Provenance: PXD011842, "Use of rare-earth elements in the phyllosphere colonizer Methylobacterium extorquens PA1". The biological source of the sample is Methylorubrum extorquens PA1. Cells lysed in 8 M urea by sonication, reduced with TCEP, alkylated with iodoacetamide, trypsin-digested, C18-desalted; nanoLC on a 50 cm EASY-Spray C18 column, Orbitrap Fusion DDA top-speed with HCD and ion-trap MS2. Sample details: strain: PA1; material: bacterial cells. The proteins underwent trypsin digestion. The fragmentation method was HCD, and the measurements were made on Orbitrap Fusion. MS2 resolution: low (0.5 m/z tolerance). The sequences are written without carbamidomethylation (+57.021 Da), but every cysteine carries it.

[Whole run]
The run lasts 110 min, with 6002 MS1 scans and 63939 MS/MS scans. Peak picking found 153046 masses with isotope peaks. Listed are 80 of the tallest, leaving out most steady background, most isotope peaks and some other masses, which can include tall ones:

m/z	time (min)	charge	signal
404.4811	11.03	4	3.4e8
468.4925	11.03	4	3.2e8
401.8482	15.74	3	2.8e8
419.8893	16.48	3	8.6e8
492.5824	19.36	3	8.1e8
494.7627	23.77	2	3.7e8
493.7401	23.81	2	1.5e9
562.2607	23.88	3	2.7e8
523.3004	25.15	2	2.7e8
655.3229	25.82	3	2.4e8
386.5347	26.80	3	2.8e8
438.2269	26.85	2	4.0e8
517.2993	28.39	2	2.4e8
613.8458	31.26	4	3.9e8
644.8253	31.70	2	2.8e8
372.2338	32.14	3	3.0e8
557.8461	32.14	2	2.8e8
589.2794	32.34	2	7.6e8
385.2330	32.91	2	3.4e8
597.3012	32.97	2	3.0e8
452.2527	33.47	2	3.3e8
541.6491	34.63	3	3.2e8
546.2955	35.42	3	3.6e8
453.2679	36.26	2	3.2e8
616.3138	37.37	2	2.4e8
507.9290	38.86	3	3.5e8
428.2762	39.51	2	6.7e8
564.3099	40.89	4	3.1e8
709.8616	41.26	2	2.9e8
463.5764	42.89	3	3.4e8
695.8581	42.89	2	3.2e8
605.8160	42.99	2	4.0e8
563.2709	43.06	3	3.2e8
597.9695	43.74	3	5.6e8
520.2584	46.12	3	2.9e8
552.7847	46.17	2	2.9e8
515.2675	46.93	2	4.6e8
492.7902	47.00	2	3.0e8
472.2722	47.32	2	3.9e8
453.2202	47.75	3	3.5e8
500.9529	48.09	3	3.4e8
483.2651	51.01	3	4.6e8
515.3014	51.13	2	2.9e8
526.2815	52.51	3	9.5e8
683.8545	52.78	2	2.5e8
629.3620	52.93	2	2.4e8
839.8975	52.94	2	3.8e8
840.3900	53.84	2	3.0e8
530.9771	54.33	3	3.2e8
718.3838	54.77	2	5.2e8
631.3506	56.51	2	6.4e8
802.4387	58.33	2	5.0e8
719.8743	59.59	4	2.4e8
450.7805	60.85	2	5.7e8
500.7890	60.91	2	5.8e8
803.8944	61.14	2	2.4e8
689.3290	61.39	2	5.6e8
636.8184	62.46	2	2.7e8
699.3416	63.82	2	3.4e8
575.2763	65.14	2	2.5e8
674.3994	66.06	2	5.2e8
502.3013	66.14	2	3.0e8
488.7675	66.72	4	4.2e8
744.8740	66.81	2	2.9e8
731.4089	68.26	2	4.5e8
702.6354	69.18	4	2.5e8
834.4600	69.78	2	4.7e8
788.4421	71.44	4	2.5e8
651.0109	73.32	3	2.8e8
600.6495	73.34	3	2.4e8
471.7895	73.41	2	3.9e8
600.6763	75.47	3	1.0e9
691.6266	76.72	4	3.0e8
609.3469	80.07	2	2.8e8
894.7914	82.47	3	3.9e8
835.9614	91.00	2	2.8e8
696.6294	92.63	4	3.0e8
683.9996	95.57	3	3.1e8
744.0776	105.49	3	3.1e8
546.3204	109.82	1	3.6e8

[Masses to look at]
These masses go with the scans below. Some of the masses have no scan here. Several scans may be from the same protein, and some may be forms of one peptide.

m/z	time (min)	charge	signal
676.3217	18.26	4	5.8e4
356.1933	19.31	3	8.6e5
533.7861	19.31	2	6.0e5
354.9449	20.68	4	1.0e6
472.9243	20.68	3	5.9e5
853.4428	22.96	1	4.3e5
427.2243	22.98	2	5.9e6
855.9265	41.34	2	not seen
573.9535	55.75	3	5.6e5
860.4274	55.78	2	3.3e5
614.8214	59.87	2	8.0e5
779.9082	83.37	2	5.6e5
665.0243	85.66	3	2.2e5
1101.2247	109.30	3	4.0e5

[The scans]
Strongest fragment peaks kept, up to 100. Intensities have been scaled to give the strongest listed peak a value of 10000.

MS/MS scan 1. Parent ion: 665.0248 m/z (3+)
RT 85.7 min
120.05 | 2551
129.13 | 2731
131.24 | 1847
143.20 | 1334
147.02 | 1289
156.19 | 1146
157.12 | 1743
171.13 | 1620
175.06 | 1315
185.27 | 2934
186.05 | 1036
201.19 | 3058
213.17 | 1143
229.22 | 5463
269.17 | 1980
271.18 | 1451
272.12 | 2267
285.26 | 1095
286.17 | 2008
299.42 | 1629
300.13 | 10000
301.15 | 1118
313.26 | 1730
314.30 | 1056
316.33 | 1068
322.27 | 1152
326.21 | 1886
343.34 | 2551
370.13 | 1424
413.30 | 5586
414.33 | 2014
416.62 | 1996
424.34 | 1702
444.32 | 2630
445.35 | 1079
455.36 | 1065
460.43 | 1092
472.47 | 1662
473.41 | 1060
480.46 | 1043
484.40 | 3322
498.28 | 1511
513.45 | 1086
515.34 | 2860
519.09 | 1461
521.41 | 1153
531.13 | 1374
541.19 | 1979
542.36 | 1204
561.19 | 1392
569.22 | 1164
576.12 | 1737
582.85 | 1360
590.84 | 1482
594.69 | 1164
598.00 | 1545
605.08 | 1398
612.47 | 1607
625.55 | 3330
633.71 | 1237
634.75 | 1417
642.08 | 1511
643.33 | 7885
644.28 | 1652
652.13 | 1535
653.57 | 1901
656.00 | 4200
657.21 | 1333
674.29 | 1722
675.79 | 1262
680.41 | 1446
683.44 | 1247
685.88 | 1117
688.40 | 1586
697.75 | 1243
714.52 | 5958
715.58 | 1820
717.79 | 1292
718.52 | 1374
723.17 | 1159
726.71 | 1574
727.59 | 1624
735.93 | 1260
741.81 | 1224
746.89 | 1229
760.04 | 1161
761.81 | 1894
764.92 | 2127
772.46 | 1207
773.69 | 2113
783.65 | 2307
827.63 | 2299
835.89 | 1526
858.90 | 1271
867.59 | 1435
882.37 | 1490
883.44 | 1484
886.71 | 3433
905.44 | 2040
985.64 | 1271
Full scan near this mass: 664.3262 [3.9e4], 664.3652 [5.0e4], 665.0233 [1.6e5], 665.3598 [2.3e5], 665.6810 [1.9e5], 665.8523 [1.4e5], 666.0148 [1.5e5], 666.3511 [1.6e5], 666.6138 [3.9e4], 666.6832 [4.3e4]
Fragment ions: 175.06 [y1 +R]; 343.34 [y3 +AP]; 444.32 [y4 +T]; 515.34 [y5 +A]; 643.33 [y7 +GA]; 714.52 [y8 +A]; 827.63 [y9 +I]; 656.00 [y16++]; 229.22 [b3 +[+43.0058]-AGG]; 300.13 [b4 +A]; 413.30 [b5 +L]; 484.40 [b6 +A]; 612.47 [b8 +GA]; 683.44 [b9 +A]; 201.19 [a3]; 414.33 [b5 M+1]; 445.35 [y4 M+1]; 644.28 [y7 M+1]; 715.58 [y8 M+1]
Proposed sequence: [+43.0058]-AGGALAGAAIGGAGGAIAGAATAPR (prob. 90%)

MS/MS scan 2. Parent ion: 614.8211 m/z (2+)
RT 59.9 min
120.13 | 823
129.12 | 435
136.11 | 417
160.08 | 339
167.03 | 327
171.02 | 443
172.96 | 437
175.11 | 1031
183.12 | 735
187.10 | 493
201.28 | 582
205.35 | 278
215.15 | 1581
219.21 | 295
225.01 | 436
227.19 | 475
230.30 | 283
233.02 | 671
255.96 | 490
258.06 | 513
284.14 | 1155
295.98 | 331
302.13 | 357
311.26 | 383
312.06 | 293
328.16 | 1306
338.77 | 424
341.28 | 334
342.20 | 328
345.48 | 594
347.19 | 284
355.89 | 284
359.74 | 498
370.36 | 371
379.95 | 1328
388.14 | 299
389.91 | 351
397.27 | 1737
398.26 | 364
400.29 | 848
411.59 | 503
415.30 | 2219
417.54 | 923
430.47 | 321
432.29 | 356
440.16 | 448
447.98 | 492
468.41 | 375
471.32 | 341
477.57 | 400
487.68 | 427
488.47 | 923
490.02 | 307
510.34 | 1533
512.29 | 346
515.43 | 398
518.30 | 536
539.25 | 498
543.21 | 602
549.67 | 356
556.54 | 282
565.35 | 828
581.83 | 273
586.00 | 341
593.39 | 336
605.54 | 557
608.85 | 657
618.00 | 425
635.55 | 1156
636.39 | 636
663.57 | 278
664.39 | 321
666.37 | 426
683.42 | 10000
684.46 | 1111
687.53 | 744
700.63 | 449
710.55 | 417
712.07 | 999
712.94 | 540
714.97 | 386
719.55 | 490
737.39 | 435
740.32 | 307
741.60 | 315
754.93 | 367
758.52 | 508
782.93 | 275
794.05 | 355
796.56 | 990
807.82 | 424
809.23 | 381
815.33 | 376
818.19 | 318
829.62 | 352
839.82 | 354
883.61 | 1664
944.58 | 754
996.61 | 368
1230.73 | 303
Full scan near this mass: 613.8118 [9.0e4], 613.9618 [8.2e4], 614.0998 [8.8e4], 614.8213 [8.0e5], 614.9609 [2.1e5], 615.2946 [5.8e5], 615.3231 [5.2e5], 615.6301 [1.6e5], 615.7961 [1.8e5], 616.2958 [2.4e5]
Fragment ions: 175.11 [y1 +R]; 400.29 [y4 +PGA]; 683.42 [y7 +PGE]; 796.56 [y8 +L]; 883.61 [y9 +S]; 996.61 [y10 +I]; 233.02 [b2 +MT]; 512.29 [y5-NH3]; 666.37 [y7-NH3]; 215.15 [b2-H2O]; 328.16 [b3-H2O]; 415.30 [b4-H2O]; 518.30 [a5]; 684.46 [y7 M+1]
Proposed sequence: MTISLPGEPGAR (prob. 99%)

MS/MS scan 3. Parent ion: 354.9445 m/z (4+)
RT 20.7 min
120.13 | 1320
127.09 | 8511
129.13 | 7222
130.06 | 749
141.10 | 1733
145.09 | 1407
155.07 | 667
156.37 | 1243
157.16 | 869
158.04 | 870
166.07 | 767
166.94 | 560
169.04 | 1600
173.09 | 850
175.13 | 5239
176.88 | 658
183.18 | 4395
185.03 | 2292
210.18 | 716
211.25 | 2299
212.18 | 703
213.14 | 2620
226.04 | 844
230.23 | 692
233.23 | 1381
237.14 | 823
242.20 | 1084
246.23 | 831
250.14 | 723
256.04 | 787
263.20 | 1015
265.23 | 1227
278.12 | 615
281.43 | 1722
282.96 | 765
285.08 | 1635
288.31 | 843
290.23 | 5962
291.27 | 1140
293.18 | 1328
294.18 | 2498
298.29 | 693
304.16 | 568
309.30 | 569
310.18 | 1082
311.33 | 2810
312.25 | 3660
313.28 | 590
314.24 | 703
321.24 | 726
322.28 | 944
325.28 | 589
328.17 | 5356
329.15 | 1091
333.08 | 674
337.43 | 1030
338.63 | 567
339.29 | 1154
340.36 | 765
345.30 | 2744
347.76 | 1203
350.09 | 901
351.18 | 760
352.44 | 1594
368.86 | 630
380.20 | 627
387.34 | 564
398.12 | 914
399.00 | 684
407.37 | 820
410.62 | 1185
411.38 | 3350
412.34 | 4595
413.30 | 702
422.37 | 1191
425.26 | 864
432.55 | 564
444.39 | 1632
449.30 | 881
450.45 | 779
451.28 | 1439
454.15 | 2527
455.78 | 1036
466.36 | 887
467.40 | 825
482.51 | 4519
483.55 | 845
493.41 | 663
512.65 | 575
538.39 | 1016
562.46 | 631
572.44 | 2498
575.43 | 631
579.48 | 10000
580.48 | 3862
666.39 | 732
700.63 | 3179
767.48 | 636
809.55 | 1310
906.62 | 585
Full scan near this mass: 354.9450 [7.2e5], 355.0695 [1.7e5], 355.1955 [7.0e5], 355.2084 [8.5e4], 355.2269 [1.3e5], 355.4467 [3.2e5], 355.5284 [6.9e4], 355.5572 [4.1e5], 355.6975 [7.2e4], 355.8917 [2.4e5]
Fragment ions: 175.13 [y1 +R]; 312.25 [y2 +H]; 411.38 [y3 +V]; 482.51 [y4 +A]; 579.48 [y5 +P]; 290.23 [y5++]; 347.76 [y6++ +D]; 809.55 [y7 +D]; 906.62 [y8 +P]; 454.15 [y8++]; 562.46 [y5-NH3]; 493.41 [b5-H2O]; 483.55 [y4 M+1]; 580.48 [y5 M+1]
Proposed sequence: ATKPLPDDPAVHR (prob. 99%)

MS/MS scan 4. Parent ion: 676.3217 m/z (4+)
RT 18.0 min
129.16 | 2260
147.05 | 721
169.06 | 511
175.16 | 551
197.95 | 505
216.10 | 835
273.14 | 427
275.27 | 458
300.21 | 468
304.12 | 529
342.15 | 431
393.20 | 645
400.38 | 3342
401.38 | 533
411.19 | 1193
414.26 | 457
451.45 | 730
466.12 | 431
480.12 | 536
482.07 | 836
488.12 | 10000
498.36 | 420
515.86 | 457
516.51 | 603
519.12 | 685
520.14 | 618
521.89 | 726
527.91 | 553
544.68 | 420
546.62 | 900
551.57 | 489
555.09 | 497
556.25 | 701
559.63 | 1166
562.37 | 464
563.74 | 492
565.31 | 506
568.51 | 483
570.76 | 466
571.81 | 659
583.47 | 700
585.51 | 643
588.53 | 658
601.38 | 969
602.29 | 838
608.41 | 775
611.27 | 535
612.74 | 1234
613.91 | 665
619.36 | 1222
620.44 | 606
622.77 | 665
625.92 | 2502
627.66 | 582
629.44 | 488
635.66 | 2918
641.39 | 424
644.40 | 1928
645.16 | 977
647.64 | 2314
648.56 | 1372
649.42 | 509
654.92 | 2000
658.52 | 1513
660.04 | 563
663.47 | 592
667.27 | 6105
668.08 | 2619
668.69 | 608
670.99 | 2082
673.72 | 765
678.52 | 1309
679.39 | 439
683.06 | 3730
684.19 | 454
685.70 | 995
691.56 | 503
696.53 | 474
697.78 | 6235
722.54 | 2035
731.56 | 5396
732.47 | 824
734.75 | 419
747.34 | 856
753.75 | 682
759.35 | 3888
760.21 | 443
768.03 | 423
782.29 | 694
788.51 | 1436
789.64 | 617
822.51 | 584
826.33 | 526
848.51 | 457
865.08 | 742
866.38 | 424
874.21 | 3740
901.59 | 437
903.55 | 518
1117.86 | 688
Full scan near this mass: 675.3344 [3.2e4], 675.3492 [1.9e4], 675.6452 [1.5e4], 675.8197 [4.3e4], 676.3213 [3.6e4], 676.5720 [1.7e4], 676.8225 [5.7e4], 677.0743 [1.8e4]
Fragment ions: none made
Proposed sequence: no reliable match

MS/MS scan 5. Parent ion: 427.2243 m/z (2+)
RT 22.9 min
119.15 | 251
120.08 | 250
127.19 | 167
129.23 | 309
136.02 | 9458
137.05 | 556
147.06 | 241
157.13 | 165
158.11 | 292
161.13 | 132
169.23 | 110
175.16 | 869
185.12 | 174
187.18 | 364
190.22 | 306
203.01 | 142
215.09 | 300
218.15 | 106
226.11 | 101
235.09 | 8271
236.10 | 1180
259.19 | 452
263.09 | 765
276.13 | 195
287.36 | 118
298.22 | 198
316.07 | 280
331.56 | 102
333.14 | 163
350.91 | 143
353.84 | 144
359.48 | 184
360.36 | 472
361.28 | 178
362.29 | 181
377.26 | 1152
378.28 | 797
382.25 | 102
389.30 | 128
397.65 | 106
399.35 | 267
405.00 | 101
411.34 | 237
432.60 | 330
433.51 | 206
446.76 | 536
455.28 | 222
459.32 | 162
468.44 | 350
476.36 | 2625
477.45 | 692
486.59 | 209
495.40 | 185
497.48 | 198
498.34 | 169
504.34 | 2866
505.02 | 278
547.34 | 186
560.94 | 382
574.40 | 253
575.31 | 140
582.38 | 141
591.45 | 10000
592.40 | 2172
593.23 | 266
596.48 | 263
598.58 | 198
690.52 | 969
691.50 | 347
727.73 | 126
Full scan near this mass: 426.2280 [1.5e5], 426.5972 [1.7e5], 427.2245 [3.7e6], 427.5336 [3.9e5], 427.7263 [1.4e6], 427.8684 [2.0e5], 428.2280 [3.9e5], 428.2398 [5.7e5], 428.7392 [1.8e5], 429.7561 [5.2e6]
Fragment ions: 175.16 [y1 +R]; 377.26 [y3 +TT]; 476.36 [y4 +V]; 591.45 [y5 +D]; 690.52 [y6 +V]; 263.09 [b2 +YV]; 378.28 [b3 +D]; 158.11 [y1-NH3]; 259.19 [y2-NH3]; 574.40 [y5-NH3]; 235.09 [a2]; 592.40 [y5 M+1]; 691.50 [y6 M+1]
Proposed sequence: YVDVTTR (prob. 99%)

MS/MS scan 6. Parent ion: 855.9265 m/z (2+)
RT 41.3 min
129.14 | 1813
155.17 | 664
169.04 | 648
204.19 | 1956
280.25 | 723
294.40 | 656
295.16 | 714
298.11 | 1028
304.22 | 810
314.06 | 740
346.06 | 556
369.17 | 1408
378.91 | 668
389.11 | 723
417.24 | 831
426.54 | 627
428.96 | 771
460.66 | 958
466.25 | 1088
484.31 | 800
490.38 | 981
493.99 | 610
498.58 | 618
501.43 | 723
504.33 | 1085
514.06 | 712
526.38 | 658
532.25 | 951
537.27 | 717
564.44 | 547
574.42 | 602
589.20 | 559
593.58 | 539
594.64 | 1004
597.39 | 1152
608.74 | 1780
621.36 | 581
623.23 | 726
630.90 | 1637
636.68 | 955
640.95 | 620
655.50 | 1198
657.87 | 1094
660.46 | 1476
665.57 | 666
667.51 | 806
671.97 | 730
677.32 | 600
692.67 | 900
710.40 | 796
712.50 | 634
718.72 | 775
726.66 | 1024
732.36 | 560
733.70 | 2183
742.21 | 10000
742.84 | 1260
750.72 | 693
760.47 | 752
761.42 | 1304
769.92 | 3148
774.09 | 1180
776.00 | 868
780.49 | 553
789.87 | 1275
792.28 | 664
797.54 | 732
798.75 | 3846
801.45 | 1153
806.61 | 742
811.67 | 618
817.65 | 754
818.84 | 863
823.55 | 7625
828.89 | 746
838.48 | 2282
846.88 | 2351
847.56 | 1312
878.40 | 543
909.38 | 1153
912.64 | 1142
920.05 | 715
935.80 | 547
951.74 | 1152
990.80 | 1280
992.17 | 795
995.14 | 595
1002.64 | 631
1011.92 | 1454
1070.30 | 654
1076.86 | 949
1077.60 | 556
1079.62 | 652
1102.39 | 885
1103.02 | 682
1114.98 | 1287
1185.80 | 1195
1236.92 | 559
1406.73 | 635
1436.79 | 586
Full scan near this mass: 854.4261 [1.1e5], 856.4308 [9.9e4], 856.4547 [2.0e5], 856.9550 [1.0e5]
Fragment ions: 655.50 [y6]; 726.66 [y7 +A]; 823.55 [y8 +P]; 951.74 [y9 +K]; 1185.80 [y11 +AY]; 593.58 [y11++]; 742.21 [y14++ +PAE]; 526.38 [b5]; 597.39 [b6 +A]; 760.47 [b7 +Y]; 769.92 [b14++]; 155.17 [y2-H2O]; 806.61 [y8-NH3]; 1406.73 [b13-NH3]; 732.36 [a7]; 798.75 [y15++ or b15++]; 846.88 [precursor-H2O++]
Proposed sequence: DLPAEAYKPAPNRDGP (prob. 99%)

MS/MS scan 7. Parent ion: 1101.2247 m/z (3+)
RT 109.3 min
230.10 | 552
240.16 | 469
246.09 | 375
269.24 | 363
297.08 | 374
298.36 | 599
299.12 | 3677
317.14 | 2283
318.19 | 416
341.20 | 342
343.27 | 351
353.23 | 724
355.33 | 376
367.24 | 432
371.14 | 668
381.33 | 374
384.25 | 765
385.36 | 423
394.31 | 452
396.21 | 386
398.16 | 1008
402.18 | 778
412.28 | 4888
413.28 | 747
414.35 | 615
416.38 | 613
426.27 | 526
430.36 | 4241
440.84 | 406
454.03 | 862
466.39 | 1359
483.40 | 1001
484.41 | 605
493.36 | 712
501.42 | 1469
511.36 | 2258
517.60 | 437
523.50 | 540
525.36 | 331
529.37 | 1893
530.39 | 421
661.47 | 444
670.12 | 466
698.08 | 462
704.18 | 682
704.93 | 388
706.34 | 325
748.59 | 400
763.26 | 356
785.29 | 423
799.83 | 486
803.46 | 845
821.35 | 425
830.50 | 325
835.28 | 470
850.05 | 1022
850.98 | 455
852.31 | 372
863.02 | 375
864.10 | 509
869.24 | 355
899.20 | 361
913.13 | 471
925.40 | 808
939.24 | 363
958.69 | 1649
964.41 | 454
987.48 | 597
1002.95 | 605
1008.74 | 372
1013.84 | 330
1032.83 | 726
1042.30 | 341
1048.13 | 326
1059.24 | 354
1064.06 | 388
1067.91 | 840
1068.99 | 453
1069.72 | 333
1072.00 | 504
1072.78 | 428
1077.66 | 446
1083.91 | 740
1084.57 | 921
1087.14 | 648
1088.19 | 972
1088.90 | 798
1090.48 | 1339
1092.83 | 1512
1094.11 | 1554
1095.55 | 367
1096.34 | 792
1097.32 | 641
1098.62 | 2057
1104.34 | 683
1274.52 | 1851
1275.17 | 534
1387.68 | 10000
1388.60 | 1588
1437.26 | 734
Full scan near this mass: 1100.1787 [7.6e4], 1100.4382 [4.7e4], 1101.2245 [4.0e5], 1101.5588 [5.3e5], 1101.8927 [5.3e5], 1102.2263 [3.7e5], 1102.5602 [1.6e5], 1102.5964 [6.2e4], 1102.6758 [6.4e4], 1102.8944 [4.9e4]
Fragment ions: 913.13 [y15++]; 1067.91 [y17++ +YF]; 1274.52 [y21++]; 850.05 [y21+++]; 1387.68 [y23++ +PE]; 925.40 [y23+++]; 230.10 [b3 +DGG]; 317.14 [b4 +S]; 430.36 [b5 +I]; 529.37 [b6 +V]; 299.12 [b4-H2O]; 412.28 [b5-H2O]; 511.36 [b6-H2O]; 501.42 [a6]; 413.28 [b5-H2O M+1]; 530.39 [b6 M+1]
Proposed sequence: DGGSIVPEPMLAYFTQAWPIELRPVETER (prob. 90%)

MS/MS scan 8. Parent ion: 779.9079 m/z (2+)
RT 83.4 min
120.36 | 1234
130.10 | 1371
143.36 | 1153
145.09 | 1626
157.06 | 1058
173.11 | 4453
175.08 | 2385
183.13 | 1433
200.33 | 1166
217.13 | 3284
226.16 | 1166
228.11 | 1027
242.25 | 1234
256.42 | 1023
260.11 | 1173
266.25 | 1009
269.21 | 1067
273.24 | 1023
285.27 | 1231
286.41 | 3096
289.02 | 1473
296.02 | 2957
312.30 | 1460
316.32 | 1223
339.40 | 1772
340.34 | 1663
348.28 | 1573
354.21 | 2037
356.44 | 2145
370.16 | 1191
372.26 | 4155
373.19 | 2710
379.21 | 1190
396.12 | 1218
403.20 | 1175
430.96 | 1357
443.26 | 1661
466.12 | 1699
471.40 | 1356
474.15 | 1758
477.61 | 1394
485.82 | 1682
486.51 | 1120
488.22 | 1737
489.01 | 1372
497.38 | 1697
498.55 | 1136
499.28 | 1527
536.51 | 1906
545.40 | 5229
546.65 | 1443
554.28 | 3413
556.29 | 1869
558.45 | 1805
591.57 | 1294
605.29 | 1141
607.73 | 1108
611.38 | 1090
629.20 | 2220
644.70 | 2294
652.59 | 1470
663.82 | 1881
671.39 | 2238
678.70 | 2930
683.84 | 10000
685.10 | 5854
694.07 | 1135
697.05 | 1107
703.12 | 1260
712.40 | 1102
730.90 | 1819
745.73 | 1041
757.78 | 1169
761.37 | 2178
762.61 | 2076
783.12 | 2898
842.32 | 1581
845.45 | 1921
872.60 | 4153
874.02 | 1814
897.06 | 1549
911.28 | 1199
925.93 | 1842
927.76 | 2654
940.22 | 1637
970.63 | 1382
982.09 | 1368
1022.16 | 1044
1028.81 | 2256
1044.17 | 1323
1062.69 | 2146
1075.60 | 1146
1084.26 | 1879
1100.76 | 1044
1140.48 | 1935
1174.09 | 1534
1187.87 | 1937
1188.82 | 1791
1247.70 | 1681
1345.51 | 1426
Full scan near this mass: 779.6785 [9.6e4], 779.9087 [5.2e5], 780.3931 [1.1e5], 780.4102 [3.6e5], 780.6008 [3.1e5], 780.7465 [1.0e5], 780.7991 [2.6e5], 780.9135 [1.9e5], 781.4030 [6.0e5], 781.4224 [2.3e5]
Fragment ions: 175.08 [y1 +R]; 403.20 [y3 +VE]; 545.40 [y5 +AA]; 872.60 [y8 +DLV]; 1100.76 [y10 +LD]; 1187.87 [y11 +S]; 694.07 [y13++ +QA]; 173.11 [b2 +TA]; 372.26 [b4 +QA]; 685.10 [y13-H2O++]; 354.21 [b4-H2O]; 554.28 [b6-H2O]; 145.09 [a2]; 273.24 [a3]; 1188.82 [y11 M+1]
Proposed sequence: TAQASLDDLVAAVER (prob. 99%)

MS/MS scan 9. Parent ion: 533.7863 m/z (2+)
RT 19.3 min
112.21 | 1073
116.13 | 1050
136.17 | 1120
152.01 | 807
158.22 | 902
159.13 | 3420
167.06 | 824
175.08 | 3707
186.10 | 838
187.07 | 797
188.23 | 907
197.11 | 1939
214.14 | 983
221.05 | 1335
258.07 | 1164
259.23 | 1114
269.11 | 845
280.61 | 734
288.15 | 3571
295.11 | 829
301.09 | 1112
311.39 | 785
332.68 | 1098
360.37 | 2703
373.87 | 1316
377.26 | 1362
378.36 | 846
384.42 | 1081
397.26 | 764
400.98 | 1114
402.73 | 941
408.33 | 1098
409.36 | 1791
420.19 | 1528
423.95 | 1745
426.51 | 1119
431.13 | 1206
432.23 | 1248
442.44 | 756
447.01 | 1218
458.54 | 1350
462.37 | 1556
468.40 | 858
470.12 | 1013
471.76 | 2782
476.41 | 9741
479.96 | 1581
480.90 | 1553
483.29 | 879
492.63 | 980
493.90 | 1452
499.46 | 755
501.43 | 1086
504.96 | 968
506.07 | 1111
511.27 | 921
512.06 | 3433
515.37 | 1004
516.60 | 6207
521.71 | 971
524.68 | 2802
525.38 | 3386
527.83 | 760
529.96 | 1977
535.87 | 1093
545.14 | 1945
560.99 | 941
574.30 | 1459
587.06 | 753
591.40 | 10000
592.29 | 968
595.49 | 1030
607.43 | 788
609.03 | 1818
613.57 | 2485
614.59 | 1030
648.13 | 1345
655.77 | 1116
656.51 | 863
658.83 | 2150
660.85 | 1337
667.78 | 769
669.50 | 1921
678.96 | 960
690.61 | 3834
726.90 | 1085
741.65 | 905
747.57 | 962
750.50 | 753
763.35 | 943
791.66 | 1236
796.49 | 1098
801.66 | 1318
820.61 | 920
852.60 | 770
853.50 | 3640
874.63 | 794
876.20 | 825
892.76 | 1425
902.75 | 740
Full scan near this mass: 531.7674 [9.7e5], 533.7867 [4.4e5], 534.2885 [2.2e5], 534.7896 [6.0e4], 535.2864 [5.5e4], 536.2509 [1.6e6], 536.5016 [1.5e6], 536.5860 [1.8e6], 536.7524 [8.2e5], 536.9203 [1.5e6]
Relative to scan 5, this peptide measures about 213.12 Da heavier. Recurring here: scan 5's y1, y4, y5 and y6.
Fragment ions: 175.08 [y1 +R]; 476.41 [y4 +VTT]; 591.40 [y5 +D]; 690.61 [y6 +V]; 853.50 [y7 +Y]; 158.22 [y1-NH3]; 197.11 [b2-NH3]; 874.63 [b8-H2O]; 360.37 [b3-NH3 or y3-NH3]; 377.26 [b3 or y3]; 136.17 [imm Y]; 592.29 [y5 M+1]
Proposed sequence: GRYVDVTTR (prob. 99%)

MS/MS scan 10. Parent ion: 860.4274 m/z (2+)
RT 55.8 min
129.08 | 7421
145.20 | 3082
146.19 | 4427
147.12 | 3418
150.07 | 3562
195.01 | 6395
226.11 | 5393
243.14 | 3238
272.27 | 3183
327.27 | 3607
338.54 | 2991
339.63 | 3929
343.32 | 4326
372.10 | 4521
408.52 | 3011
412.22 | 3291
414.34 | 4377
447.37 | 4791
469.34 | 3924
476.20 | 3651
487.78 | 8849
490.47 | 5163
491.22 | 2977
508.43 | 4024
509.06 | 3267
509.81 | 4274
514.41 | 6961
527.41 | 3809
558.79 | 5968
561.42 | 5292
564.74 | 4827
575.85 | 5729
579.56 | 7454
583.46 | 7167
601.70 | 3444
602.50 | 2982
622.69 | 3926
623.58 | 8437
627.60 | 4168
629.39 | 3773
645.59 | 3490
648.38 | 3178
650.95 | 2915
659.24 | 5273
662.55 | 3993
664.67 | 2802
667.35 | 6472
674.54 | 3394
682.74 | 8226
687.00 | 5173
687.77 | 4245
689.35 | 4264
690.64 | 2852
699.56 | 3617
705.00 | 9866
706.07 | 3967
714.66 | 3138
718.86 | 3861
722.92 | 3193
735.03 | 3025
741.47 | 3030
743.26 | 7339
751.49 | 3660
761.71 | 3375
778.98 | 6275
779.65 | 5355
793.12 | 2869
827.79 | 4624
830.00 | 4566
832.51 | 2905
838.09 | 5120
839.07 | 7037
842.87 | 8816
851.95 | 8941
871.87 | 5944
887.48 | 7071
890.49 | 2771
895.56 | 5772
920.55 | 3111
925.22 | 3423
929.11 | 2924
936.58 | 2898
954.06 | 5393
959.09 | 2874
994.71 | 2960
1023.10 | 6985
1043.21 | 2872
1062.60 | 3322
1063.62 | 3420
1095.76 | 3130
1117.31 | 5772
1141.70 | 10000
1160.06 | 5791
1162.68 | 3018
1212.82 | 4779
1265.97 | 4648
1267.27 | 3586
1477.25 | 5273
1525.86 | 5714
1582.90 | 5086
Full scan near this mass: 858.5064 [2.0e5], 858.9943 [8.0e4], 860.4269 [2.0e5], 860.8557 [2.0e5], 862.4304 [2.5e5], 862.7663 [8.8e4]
Fragment ions: 447.37 [y8++]; 994.71 [y9 +T]; 1141.70 [y10 +F]; 1212.82 [y11 +A]; 1525.86 [y14 +AEL]; 1582.90 [y15 +G]; 195.01 [b2 +HG]; 508.43 [b5 +AEL]; 579.56 [b6 +A]; 327.27 [y3-H2O]; 561.42 [b6-H2O]
Proposed sequence: HGAELAFTYQGEALGR (prob. 90%)

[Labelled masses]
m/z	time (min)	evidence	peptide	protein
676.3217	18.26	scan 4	unknown	-
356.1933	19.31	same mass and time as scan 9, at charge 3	GRYVDVTTR	fabI
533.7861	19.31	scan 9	GRYVDVTTR	fabI
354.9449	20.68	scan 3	ATKPLPDDPAVHR	Acyl-CoA thioesterase 2 (A0AAX3WNC6)
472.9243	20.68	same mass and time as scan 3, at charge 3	ATKPLPDDPAVHR	Acyl-CoA thioesterase 2 (A0AAX3WNC6)
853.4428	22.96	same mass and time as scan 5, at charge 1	YVDVTTR	fabI
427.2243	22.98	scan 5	YVDVTTR	fabI
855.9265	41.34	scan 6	DLPAEAYKPAPNRDGP	Cellulose biosynthesis protein BcsN (A0A2N9AVL6)
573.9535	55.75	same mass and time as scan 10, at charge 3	HGAELAFTYQGEALGR	fabI
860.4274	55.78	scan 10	HGAELAFTYQGEALGR	fabI
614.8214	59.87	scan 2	MTISLPGEPGAR	Cellulose biosynthesis protein BcsN (A0A2N9AVL6)
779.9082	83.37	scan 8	TAQASLDDLVAAVER	Cellulose biosynthesis protein BcsN (A0A2N9AVL6)
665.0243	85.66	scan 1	[+43.0058]-AGGALAGAAIGGAGGAIAGAATAPR	Glycine zipper domain-containing protein (A0AAX3WHR9)
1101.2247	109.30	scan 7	DGGSIVPEPMLAYFTQAWPIELRPVETER	Acyl-CoA thioesterase 2 (A0AAX3WNC6)

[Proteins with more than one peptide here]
- Scans 2, 6 and 8: 3 peptides of Cellulose biosynthesis protein BcsN (TK0001_4695, A0A2N9AVL6, Methylorubrum extorquens). These scans cover residues 170-196 and 322-337 of its 337 residues.
- Scans 3 and 7: 2 peptides of Acyl-CoA thioesterase 2 (KEC54_11950, A0AAX3WNC6, Methylorubrum extorquens). These scans cover residues 139-167 and 184-196 of its 287 residues.
- Scans 5, 9 and 10: 3 peptides of Enoyl-[acyl-carrier-protein] reductase [NADH] (fabI, A0A1S1PBD6, Methylorubrum extorquens). These scans cover residues 32-47 and 104-112 of its 276 residues.